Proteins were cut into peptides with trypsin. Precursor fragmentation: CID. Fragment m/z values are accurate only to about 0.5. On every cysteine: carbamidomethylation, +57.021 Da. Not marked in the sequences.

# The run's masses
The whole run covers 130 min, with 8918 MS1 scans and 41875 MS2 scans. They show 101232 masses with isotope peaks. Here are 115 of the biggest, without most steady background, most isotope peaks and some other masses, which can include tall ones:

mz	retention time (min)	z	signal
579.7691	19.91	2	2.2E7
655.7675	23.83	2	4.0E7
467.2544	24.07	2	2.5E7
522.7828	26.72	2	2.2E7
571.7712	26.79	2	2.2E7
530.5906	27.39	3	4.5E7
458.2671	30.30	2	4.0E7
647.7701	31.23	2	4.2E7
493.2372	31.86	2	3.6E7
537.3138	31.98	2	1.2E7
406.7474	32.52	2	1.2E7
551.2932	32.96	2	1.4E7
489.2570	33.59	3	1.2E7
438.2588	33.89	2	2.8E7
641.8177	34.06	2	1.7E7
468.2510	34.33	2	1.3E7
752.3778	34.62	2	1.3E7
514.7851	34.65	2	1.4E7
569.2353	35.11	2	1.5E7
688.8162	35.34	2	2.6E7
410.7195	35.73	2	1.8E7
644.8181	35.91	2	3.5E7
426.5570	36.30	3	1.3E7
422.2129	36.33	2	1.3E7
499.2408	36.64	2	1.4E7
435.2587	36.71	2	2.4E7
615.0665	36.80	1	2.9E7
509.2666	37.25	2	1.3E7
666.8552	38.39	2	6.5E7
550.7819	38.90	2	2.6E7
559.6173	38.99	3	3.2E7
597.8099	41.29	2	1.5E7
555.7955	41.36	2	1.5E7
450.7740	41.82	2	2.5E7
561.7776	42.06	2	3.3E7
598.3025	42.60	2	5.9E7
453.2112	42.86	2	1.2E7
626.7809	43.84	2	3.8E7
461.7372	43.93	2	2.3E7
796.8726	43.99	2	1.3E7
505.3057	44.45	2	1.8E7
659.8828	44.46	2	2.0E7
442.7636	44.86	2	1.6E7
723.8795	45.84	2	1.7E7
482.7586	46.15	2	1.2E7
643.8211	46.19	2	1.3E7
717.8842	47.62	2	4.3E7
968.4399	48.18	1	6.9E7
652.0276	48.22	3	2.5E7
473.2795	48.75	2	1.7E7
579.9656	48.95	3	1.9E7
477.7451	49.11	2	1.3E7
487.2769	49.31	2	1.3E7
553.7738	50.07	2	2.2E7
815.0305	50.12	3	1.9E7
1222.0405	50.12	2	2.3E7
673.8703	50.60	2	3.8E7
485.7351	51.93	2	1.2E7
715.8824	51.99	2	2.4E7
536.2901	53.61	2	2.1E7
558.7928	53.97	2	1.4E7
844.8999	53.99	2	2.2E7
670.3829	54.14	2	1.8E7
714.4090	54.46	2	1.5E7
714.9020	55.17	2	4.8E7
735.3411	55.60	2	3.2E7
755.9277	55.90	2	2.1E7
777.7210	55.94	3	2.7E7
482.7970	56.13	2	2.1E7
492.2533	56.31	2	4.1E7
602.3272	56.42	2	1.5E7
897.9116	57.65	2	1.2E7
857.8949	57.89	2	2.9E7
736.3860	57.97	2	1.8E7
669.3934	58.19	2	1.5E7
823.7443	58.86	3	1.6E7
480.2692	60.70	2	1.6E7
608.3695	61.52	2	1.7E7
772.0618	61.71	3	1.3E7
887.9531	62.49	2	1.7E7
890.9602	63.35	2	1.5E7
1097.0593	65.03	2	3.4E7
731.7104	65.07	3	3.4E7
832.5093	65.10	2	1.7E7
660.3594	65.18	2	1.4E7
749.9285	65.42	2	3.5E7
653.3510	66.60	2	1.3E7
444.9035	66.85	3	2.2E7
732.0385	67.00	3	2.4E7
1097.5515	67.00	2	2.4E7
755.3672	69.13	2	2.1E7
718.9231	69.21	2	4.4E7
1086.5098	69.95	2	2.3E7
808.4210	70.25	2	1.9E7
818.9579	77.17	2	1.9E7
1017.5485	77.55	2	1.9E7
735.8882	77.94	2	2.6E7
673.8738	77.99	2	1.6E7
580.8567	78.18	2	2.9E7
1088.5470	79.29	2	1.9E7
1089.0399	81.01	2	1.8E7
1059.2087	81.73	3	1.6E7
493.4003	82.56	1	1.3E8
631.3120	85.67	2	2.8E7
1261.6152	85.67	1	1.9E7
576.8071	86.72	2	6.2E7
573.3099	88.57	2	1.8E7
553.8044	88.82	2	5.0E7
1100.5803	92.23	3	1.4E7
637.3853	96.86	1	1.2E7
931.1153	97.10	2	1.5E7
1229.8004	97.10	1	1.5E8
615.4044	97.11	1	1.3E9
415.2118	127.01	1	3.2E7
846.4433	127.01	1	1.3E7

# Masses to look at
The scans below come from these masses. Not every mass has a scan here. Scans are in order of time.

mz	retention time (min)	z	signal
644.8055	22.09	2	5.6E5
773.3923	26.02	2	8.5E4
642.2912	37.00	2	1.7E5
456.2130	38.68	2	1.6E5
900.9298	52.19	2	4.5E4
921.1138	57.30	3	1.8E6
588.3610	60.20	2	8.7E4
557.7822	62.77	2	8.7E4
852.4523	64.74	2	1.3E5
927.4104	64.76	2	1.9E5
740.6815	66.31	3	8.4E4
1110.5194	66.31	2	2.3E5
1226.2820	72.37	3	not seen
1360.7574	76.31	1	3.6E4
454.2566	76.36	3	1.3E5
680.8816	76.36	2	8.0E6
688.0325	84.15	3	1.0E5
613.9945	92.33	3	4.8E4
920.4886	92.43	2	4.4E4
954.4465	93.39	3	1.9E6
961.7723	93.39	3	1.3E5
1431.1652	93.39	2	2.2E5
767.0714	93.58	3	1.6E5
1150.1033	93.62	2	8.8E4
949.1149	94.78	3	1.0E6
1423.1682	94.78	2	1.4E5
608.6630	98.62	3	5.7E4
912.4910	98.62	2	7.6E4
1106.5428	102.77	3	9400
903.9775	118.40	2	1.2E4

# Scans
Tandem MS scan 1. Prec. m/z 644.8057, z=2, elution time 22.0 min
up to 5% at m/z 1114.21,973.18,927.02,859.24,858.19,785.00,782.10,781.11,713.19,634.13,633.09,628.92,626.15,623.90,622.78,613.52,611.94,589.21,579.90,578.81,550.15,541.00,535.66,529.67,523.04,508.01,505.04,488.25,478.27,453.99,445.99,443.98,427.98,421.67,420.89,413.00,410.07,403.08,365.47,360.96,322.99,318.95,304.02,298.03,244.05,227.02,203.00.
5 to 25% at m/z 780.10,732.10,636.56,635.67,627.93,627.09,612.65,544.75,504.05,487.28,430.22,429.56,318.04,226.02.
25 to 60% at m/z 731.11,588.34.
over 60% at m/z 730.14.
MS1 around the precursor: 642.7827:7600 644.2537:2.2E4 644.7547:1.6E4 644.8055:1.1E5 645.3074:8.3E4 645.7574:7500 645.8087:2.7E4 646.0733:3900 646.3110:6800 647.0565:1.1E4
Best match: (ac)-ASDDKPETVER
Estimated confidence: high
Could also be: nothing close
What each peak is:
413.00,b4-H2O
429.56,y7^2
487.28,y4-NH3 or y8^2
504.05,y4
505.04,y4 isotope
544.75,y9^2
588.34,y10^2
635.67,precursor-H2O^2
730.14,y6
731.11,y6 isotope

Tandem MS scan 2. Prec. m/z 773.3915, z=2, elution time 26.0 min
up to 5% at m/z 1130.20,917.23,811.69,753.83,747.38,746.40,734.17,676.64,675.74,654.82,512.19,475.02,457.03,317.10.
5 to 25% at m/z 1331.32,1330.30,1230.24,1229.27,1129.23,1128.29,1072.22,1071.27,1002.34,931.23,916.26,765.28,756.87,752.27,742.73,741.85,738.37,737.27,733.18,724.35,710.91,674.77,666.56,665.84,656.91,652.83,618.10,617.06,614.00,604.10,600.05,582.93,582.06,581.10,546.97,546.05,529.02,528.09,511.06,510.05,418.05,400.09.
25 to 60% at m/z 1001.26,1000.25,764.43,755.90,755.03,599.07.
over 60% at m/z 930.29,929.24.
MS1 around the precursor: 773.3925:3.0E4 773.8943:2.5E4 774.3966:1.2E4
Best match: SQTTGAAPVEGETVAK
Estimated confidence: high
Could also be: nothing close
What each peak is:
457.03,b5-H2O
475.02,b5
528.09,b6-H2O
546.05,b6
599.07,b7-H2O
604.10,y6
617.06,b7
618.10,b7 isotope
665.84,y14^2
733.18,y7
734.17,y7 isotope
764.43,precursor-H2O^2
929.24,y9
930.29,y9 isotope
1000.25,y10
1001.26,y10 isotope
1071.27,y11
1128.29,b12 or y12
1229.27,b13 or y13

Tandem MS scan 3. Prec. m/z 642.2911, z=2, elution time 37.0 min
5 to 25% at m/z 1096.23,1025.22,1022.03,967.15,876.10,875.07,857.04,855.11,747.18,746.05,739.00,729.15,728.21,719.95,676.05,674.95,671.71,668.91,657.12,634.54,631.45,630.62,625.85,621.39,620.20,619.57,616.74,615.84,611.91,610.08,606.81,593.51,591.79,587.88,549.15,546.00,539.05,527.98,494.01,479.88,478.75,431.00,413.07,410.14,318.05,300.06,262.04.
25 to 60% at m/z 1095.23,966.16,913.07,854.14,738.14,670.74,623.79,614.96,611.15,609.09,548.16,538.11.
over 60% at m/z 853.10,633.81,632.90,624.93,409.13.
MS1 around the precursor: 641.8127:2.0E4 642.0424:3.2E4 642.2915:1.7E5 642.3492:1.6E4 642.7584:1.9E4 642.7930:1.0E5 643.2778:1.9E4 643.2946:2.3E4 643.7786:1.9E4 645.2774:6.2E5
Best match: TSELDEAEFSR
Estimated confidence: high
Could also be: nothing close
What each peak is:
262.04,y2
300.06,b3-H2O
318.05,b3
409.13,y3
410.14,y3 isotope
413.07,b4-H2O
431.00,b4
527.98,b5-H2O
538.11,y4
546.00,b5
548.16,y9^2
591.79,y10^2
609.09,y5
610.08,y5 isotope
632.90,precursor-H2O^2
657.12,b6-H2O
674.95,b6
728.21,b7-H2O
738.14,y6
739.00,y6 isotope
746.05,b7
853.10,y7
854.14,y7 isotope
875.07,b8
876.10,b8 isotope
966.16,y8
967.15,y8 isotope
1095.23,y9
1096.23,y9 isotope

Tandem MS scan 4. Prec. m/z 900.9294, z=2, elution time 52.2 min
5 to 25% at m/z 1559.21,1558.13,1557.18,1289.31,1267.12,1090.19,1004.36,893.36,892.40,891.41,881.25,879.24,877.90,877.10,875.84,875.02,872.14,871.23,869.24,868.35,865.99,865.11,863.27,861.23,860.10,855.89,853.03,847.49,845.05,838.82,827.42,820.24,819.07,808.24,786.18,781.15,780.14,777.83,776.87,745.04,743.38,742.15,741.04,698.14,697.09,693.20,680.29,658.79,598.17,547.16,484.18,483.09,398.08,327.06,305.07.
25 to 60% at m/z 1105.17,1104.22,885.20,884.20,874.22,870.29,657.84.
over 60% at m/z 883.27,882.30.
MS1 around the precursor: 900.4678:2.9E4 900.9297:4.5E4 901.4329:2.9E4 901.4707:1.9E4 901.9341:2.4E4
Best match: NDIAVIMYTSGSTGM(ox)PK
Estimated confidence: fairly high
Could also be: nothing close
What each peak is:
598.17,a6
693.20,y7
780.14,y8
781.15,y8 isotope
786.18,y15^2
863.27,y9-H2O
881.25,y9
1004.36,b9-NH3

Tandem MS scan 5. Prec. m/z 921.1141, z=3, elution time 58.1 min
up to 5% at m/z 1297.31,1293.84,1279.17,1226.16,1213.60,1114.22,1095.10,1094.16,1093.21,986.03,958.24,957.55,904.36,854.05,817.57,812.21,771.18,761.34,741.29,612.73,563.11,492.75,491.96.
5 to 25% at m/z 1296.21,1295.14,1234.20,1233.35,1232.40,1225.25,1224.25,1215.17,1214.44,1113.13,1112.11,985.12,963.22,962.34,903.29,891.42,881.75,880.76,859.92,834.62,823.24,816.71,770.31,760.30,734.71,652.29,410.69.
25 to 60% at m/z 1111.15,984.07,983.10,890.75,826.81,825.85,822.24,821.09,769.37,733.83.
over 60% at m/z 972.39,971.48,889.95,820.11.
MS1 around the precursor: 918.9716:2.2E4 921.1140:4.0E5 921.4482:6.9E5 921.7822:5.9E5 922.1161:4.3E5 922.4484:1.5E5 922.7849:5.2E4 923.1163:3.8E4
Best match: SPLPPTRPSCPLYAIQYPCEVCR
Estimated confidence: high
Could also be: nothing close
What each peak is:
410.69,y6^2
563.11,y4
612.73,y9^2
652.29,b12^2
733.83,b13^2
769.37,b14^2
820.11,y6
821.09,y6 isotope
822.24,y20^3
825.85,b15^2
834.62,y13^2
859.92,y21^3
880.76,b16-H2O^2
889.95,b16^2
958.24,y15^2
962.34,b17-H2O^2
971.48,b17^2
983.10,y7
984.07,y7 isotope
1111.15,y8
1112.11,y8 isotope
1214.44,b21^2
1224.25,y9
1225.25,y9 isotope
1232.40,y20^2
1293.84,b22^2
1295.14,y10
1296.21,y10 isotope

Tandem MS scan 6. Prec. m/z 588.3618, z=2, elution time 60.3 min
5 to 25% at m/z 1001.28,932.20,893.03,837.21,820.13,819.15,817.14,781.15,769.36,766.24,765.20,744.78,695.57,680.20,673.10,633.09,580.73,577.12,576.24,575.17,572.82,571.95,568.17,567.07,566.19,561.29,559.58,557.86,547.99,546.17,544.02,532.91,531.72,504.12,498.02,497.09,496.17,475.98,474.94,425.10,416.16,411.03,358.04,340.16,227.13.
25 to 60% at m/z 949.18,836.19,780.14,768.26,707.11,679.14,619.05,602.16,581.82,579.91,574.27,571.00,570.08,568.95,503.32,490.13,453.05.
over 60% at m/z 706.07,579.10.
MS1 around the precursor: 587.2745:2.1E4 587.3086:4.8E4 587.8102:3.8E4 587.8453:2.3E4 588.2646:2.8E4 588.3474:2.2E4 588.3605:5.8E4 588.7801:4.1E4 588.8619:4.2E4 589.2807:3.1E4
Best match: LLLAYVSIQR
Estimated confidence: high
Could also be: nothing close
What each peak is:
227.13,b2
340.16,b3
411.03,b4
416.16,y3
503.32,y4
531.72,y9^2
574.27,b5
579.10,precursor-H2O^2
602.16,y5
673.10,b6
765.20,y6
836.19,y7
837.21,y7 isotope
1001.28,b9

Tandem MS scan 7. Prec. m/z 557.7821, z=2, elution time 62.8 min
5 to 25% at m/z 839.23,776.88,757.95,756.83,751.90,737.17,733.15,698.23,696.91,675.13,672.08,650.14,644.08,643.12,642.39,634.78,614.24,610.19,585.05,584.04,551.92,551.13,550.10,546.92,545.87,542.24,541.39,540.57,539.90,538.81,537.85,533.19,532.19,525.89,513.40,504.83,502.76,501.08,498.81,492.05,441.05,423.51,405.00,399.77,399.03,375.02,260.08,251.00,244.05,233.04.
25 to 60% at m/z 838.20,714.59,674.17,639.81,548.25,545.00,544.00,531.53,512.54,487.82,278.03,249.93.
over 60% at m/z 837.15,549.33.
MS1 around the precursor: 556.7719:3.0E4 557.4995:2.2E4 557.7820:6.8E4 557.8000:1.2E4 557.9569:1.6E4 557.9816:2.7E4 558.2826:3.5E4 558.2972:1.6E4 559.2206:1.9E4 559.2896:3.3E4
Best match: NYYWLDLK
Estimated confidence: medium
Could also be: nothing close
What each peak is:
249.93,a2
260.08,y2
278.03,b2
375.02,y3
441.05,b3
487.82,y4
674.17,y5
675.13,y5 isotope
837.15,y6
838.20,y6 isotope

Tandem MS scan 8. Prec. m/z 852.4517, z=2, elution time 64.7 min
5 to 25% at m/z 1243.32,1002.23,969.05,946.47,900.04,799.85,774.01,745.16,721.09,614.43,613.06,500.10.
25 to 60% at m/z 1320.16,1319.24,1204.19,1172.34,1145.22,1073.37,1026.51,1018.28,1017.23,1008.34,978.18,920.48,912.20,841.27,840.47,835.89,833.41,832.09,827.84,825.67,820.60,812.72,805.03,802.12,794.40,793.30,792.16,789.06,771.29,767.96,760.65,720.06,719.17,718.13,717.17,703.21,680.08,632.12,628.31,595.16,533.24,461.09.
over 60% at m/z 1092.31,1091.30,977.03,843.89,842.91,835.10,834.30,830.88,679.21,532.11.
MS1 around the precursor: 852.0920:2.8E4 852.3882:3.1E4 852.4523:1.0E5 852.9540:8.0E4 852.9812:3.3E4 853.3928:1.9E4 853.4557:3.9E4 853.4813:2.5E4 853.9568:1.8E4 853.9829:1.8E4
Best match: SALLDINGQIFAEQGK
Estimated confidence: high
Could also be: nothing close
What each peak is:
461.09,y4
500.10,b5
532.11,y5
533.24,y5 isotope
595.16,b6-H2O
613.06,b6
679.21,y6
792.16,y7
799.85,y15-H2O^2
912.20,b9
920.48,y8
1008.34,b10-NH3
1091.30,y10
1172.34,b11
1204.19,y11
1243.32,b12
1319.24,y12
1320.16,y12 isotope

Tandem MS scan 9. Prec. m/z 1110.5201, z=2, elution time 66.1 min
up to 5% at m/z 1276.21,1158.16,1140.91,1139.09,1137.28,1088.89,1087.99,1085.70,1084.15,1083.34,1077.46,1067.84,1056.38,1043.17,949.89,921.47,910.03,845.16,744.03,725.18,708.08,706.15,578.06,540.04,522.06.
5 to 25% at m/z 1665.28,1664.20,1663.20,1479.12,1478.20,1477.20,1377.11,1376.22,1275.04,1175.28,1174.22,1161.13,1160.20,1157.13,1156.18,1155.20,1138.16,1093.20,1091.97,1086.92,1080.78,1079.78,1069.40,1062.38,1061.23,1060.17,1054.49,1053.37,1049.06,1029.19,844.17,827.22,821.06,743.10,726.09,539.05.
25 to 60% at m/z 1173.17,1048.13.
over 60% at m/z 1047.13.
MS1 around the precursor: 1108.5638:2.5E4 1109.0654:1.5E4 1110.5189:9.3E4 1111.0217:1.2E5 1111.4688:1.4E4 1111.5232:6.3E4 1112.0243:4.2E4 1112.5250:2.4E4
Best match: DNLTLWTTDIPEDGADTSQK
Estimated confidence: fairly high
Could also be: nothing close
What each peak is:
539.05,b5-H2O
578.06,y5
706.15,y7
725.18,b6-H2O
726.09,b6-NH3
743.10,b6
821.06,y8
827.22,b7-NH3
844.17,b7
1029.19,y10-H2O
1043.17,b9-NH3
1047.13,y10
1048.13,y10 isotope
1060.17,b9
1155.20,b10-H2O
1156.18,b10-NH3
1157.13,b10-NH3 isotope
1160.20,y11
1161.13,y11 isotope
1173.17,b10
1174.22,b10 isotope
1376.22,y13
1377.11,y13 isotope
1477.20,y14
1478.20,y14 isotope

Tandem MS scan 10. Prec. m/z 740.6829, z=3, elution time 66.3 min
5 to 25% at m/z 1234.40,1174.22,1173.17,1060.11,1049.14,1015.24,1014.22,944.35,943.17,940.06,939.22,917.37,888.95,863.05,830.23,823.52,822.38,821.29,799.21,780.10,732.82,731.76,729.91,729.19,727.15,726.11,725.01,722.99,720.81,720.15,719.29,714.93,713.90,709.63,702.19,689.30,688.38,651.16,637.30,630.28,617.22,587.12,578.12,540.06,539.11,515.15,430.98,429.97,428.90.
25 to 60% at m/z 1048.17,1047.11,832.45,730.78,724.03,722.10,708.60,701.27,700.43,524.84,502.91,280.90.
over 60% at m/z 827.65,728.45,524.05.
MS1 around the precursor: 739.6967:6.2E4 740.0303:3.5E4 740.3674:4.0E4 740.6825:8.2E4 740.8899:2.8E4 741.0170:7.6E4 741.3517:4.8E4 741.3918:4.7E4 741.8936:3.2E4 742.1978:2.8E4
Best match: DNLTLWTTDIPEDGADTSQK
Estimated confidence: fairly high
Could also be: nothing close
What each peak is:
524.05,y10^2
700.43,b12^2
821.29,y8
832.45,y15^2
888.95,y16^2

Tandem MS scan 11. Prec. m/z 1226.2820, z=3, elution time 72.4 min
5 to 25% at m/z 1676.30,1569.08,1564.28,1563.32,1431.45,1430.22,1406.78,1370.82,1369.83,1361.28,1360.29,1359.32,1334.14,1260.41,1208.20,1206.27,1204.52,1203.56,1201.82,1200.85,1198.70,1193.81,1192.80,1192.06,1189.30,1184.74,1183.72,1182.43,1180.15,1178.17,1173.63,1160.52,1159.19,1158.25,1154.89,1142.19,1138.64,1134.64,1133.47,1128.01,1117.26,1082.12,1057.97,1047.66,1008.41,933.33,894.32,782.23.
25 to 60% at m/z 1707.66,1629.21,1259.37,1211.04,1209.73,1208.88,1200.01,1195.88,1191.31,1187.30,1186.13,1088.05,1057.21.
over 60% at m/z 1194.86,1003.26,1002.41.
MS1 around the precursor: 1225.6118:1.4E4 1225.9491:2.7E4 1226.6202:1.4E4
Best match: no confident match

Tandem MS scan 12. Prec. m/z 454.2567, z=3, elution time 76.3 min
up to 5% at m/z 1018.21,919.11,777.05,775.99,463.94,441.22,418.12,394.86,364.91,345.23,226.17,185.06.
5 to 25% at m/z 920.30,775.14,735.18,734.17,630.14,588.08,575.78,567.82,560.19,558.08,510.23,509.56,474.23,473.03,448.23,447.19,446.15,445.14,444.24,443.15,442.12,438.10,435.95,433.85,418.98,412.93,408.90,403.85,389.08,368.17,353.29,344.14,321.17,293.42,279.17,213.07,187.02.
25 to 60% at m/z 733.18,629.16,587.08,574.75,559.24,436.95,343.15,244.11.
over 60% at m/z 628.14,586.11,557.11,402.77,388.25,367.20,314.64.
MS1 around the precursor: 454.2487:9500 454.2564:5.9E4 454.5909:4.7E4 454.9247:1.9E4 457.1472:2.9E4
Best match: IVMELFADVVPK
Estimated confidence: high
Could also be: nothing close
What each peak is:
185.06,a2
213.07,b2
244.11,y2
279.17,y5^2
314.64,y6^2
343.15,y3
367.20,b6^2
388.25,y7^2
402.77,b7^2
442.12,y4
445.14,y8^2 or a4
473.03,b4
474.23,b4 isotope
510.23,b9^2
557.11,y5
558.08,y5 isotope
559.24,b10^2
574.75,y10^2
586.11,b5
587.08,b5 isotope
628.14,y6
629.16,y6 isotope
733.18,b6
734.17,b6 isotope
775.14,y7
775.99,y7 isotope
1018.21,b9

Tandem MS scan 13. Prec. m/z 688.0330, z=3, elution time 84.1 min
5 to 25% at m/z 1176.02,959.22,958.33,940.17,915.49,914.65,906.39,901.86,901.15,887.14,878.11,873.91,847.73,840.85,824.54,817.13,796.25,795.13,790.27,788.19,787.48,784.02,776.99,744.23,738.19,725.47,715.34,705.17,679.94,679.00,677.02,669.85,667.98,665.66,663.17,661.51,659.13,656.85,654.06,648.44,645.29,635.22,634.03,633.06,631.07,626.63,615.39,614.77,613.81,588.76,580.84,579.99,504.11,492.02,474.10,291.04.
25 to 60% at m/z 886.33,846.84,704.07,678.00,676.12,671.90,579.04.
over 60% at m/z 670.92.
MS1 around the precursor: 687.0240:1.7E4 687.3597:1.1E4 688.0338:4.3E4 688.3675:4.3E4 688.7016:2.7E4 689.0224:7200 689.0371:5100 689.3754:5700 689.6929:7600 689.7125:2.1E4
Best match: no reliable match

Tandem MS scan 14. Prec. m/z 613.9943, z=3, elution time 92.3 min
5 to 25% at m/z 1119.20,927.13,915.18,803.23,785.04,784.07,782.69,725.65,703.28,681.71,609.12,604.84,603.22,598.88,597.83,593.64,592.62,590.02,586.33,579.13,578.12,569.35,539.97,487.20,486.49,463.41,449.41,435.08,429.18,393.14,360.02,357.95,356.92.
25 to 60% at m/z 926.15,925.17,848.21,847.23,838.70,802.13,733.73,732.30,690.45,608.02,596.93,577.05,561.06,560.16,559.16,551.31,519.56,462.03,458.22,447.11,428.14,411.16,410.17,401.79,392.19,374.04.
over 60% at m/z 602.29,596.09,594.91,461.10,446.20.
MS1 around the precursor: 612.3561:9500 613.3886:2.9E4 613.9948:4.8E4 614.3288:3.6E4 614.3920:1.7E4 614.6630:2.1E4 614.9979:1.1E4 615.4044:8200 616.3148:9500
Best match: QFTPTQVLGM(ox)LFSNLK
Estimated confidence: high
Could also be: nothing close
What each peak is:
360.02,b3-NH3
374.04,y3
458.22,b8^2
461.10,y4
462.03,y4 isotope
463.41,y8^2
486.49,b9^2
519.56,y9^2
560.16,b10^2
569.35,y10^2
590.02,y5-H2O
690.45,b12^2
703.28,b6 or y6-H2O
732.30,y13^2
733.73,b13^2
782.69,y14^2
784.07,b7-H2O
785.04,b7-H2O isotope
802.13,b7
803.23,b7 isotope
847.23,b15^2
915.18,b8
925.17,y8
926.15,y8 isotope
1119.20,b10

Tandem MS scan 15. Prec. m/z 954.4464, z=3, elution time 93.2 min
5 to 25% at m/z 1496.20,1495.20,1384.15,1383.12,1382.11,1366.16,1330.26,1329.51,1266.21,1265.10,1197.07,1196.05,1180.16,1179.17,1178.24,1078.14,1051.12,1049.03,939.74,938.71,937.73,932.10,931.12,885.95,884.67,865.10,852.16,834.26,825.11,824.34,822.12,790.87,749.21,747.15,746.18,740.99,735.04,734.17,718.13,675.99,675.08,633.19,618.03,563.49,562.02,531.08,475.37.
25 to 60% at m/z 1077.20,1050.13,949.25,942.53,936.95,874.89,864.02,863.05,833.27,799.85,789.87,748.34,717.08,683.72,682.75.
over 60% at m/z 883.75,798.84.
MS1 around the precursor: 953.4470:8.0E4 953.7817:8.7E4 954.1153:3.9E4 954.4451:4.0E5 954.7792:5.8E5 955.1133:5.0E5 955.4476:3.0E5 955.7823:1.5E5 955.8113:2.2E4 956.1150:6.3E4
Best match: M(ox)ADDDGLEWFSVITSTQPSFTELAGK
Estimated confidence: high
Could also be: nothing close
What each peak is:
618.03,y6
748.34,b13^2
798.84,b14^2
833.27,y16^2
852.16,y8
863.05,b8
864.02,b8 isotope
883.75,b16-H2O^2
931.12,y9-H2O
949.25,y9
1049.03,b9
1077.20,y10
1078.14,y10 isotope
1178.24,y11
1179.17,y11 isotope
1196.05,b10
1197.07,b10 isotope
1329.51,b24^2
1382.11,b12
1383.12,b12 isotope
1495.20,b13
1496.20,b13 isotope

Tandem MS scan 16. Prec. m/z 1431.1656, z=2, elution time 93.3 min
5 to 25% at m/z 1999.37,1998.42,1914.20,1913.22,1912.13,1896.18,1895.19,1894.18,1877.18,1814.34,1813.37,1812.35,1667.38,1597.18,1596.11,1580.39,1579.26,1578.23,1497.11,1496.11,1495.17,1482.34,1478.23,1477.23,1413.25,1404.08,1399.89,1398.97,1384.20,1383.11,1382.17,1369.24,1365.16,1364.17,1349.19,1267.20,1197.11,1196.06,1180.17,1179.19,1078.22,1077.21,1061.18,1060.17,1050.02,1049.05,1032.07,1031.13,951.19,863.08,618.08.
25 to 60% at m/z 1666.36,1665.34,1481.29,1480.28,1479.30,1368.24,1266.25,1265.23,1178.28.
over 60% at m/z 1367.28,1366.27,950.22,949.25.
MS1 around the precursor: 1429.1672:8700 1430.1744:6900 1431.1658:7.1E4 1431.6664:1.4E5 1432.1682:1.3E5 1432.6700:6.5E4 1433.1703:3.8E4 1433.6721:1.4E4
The same neutral mass as scan 15, in a different charge state and at about the same time. Recurring here: scan 15's b9, b10, b12, b13, y6, y9, y10 and y11.
Best match: M(ox)ADDDGLEWFSVITSTQPSFTELAGK
Estimated confidence: fairly high
Could also be: nothing close
What each peak is:
618.08,y6
863.08,b8
949.25,y9
950.22,y9 isotope
1031.13,b9-H2O
1032.07,b9-H2O isotope
1049.05,b9
1050.02,b9 isotope
1060.17,y10-NH3
1061.18,y10-NH3 isotope
1077.21,y10
1178.28,y11
1179.19,y11 isotope
1196.06,b10
1197.11,b10 isotope
1265.23,y12 or b11-H2O
1364.17,b12-H2O
1366.27,y13
1367.28,y13 isotope
1382.17,b12
1383.11,b12 isotope
1477.23,b13-H2O
1479.30,y14
1495.17,b13

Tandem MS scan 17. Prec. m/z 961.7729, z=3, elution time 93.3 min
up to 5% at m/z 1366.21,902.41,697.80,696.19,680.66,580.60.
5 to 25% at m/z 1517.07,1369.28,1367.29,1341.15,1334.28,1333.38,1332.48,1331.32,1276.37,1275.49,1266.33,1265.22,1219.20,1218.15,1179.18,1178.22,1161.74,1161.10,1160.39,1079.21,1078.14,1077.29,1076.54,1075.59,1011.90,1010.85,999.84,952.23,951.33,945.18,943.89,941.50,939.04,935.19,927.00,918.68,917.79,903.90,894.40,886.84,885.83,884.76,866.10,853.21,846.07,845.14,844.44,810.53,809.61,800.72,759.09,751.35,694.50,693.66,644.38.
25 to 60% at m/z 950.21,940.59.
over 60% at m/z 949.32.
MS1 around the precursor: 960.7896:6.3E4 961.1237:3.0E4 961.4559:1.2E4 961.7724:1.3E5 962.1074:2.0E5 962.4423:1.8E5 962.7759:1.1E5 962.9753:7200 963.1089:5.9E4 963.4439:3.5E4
Best match: unknown

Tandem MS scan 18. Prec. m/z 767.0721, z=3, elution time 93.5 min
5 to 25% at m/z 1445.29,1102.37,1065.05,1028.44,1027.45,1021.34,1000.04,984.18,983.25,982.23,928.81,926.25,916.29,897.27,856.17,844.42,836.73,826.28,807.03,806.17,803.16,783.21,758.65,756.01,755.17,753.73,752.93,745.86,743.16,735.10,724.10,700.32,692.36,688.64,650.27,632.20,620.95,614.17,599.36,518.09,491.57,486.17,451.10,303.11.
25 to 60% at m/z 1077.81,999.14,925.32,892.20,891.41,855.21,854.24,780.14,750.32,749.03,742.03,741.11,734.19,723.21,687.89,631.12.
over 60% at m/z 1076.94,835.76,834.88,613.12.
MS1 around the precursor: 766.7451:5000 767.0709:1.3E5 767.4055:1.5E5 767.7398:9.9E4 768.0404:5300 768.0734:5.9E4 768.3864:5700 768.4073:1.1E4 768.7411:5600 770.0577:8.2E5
Best match: GISFLLGDLDASQGALQYFGVK
Estimated confidence: high
Could also be: nothing close
What each peak is:
303.11,y3
491.57,y9^2
518.09,b5
599.36,y11^2
613.12,y5
614.17,y5 isotope
631.12,b6
650.27,b13-H2O^2
687.89,b14^2
692.36,y13^2
723.21,b15^2 or y6-H2O
741.11,y6
749.03,y14^2
780.14,b16^2
803.16,b8
806.17,y15^2
834.88,y16^2
854.24,y7
891.41,y17^2
916.29,b9
925.32,y8
926.25,y8 isotope
982.23,y9
999.14,b19^2
1021.34,y19^2
1027.45,b20^2
1065.05,y20^2
1076.94,b21^2
1102.37,b11

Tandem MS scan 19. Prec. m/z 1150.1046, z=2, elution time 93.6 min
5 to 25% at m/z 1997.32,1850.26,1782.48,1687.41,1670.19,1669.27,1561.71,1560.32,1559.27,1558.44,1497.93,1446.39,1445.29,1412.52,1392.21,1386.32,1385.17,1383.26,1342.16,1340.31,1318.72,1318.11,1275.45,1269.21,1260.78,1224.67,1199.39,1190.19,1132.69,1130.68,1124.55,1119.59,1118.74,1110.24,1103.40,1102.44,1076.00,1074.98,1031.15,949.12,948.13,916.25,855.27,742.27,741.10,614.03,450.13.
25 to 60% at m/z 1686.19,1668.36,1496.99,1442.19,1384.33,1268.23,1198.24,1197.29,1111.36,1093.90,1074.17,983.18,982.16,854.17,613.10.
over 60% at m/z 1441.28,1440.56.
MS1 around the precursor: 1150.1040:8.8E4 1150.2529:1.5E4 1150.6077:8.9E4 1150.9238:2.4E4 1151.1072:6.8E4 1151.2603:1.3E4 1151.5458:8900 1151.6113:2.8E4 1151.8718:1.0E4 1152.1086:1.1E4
The same neutral mass as scan 18, at another charge and at about the same time. Recurring here: that scan's b9, b11, y6, y7 and y9.
Best match: GISFLLGDLDASQGALQYFGVK
Estimated confidence: high
Could also be: nothing close
What each peak is:
450.13,y4
613.10,y5 or b6-H2O
741.10,y6
854.17,y7
855.27,y7 isotope
916.25,b9
982.16,y9
1031.15,b10
1102.44,b11
1103.40,b11 isotope
1110.24,y10
1197.29,y11
1268.23,y12
1269.21,y12 isotope
1383.26,y13
1445.29,b15
1446.39,b15 isotope
1558.44,b16
1668.36,y16
1669.27,y16 isotope

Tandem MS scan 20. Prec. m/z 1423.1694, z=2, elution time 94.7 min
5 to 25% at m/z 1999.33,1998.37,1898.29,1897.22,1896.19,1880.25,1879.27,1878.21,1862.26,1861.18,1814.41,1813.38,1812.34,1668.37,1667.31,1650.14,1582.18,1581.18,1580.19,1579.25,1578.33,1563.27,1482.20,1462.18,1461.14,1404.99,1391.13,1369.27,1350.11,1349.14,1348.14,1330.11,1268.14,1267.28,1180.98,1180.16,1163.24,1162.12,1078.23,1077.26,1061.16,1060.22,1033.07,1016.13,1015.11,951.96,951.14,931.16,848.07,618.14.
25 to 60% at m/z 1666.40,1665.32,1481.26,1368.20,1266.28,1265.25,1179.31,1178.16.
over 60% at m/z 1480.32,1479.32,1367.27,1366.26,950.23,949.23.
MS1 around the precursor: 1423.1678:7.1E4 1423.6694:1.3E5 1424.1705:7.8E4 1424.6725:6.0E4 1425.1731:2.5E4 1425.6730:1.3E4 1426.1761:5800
Compared with scan 16, the neutral mass is about 15.99 Da lighter. Shared peaks include that scan's y6, y9, y10 and y11. Shifted by that mass: scan 16's b9 to 1033.07.
Best match: MADDDGLEWFSVITSTQPSFTELAGK
Estimated confidence: fairly high
Could also be: nothing close
What each peak is:
618.14,y6
931.16,y9-H2O
949.23,y9
950.23,y9 isotope
1015.11,b9-H2O
1016.13,b9-H2O isotope
1033.07,b9
1060.22,y10-NH3
1077.26,y10
1078.23,y10 isotope
1162.12,b10-H2O
1178.16,y11
1265.25,y12
1266.28,y12 isotope
1348.14,b12-H2O
1349.14,b12-H2O isotope
1366.26,b12 or y13
1479.32,b13 or y14
1563.27,b14-NH3

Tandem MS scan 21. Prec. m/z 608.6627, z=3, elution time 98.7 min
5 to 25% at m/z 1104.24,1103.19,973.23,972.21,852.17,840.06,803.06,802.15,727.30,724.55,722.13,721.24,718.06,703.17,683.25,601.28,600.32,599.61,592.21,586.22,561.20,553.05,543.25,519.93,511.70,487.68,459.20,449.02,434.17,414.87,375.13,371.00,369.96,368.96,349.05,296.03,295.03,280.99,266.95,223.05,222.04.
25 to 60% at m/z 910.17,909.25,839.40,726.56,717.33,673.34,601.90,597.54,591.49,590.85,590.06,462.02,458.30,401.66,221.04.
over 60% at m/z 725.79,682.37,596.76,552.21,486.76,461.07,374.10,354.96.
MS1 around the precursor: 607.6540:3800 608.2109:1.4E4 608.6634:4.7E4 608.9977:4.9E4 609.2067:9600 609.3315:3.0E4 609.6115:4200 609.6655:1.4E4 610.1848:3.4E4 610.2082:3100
Relative to scan 14, this peptide measures about 15.99 Da lighter. Shared peaks include scan 14's b7, b8^2, b9^2, y3 and y4. Shifted by that mass, divided by the ion's charge: that scan's b10^2 to 552.21, b12^2 to 682.37, b13^2 to 725.79, b15^2 to 839.40, y8 to 909.25.
Best match: QFTPTQVLGMLFSNLK
Estimated confidence: high
Could also be: nothing close
What each peak is:
349.05,a3
374.10,y3
375.13,y3 isotope
458.30,b8^2
461.07,y4
486.76,b9^2
511.70,y9^2
543.25,b10-H2O^2
552.21,b10^2
561.20,y10^2
673.34,b12-H2O^2
682.37,b12^2
703.17,b6
721.24,y6
722.13,y6 isotope
724.55,y13^2
725.79,b13^2
802.15,b7
839.40,b15^2
852.17,y7
909.25,y8
910.17,y8 isotope
972.21,b9
973.23,b9 isotope

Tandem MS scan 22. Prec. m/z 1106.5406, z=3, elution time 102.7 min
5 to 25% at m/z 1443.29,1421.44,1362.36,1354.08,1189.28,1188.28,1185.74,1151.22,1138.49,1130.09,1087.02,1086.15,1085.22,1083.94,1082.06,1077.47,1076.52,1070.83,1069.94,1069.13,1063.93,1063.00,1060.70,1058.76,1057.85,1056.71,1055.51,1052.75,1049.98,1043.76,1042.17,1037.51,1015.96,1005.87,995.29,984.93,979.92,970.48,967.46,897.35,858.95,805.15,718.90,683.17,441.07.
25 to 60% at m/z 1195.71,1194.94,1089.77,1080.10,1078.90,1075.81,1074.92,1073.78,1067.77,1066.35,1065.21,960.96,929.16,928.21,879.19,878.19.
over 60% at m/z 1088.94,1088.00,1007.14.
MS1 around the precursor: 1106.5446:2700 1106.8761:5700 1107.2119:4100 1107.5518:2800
Best match: unassigned

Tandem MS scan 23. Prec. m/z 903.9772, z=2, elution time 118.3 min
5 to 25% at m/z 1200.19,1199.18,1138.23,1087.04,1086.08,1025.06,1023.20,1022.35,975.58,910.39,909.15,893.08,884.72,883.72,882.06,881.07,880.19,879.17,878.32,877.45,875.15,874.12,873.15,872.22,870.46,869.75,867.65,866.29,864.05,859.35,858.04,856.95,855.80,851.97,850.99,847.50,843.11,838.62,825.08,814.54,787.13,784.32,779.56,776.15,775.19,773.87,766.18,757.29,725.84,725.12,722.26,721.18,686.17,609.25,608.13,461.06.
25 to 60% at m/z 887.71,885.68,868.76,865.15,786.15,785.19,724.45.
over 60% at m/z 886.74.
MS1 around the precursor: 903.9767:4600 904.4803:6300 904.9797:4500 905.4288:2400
Relative to scan 21, the neutral mass is about 17.03 Da lighter. Recurring here: that scan's y4, y6 and y13^2. Shifted by that mass: that scan's b6 to 686.17, b7 to 785.19.
Best match: (pyro)-QFTPTQVLGMLFSNLK
Estimated confidence: high
Could also be: nothing close
What each peak is:
461.06,y4
608.13,y5
686.17,b6
721.18,y6
722.26,y6 isotope
724.45,y13^2
757.29,a7
785.19,b7
880.19,b8-H2O
1022.35,y9
1023.20,y9 isotope

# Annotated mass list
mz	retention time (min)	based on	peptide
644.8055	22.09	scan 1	(ac)-ASDDKPETVER
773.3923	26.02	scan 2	SQTTGAAPVEGETVAK
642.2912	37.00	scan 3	TSELDEAEFSR
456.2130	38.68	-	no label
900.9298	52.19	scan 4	NDIAVIMYTSGSTGM(ox)PK
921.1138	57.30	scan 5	SPLPPTRPSCPLYAIQYPCEVCR
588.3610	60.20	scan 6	LLLAYVSIQR
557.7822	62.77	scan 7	NYYWLDLK (uncertain)
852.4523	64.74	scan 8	SALLDINGQIFAEQGK
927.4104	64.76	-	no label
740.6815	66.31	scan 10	DNLTLWTTDIPEDGADTSQK
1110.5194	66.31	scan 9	DNLTLWTTDIPEDGADTSQK
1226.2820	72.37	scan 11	no label
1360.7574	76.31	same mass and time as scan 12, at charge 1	IVMELFADVVPK
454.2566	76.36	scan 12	IVMELFADVVPK
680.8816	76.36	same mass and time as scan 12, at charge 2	IVMELFADVVPK
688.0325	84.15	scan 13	no label
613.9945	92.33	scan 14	QFTPTQVLGM(ox)LFSNLK
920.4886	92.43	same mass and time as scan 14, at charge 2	QFTPTQVLGM(ox)LFSNLK
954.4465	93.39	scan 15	M(ox)ADDDGLEWFSVITSTQPSFTELAGK
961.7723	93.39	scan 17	no label
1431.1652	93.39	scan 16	M(ox)ADDDGLEWFSVITSTQPSFTELAGK
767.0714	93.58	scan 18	GISFLLGDLDASQGALQYFGVK
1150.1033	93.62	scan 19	GISFLLGDLDASQGALQYFGVK
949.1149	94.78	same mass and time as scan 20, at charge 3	MADDDGLEWFSVITSTQPSFTELAGK
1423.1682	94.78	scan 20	MADDDGLEWFSVITSTQPSFTELAGK
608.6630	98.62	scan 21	QFTPTQVLGMLFSNLK
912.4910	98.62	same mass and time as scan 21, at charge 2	QFTPTQVLGMLFSNLK
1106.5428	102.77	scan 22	no label
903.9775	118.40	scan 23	(pyro)-QFTPTQVLGMLFSNLK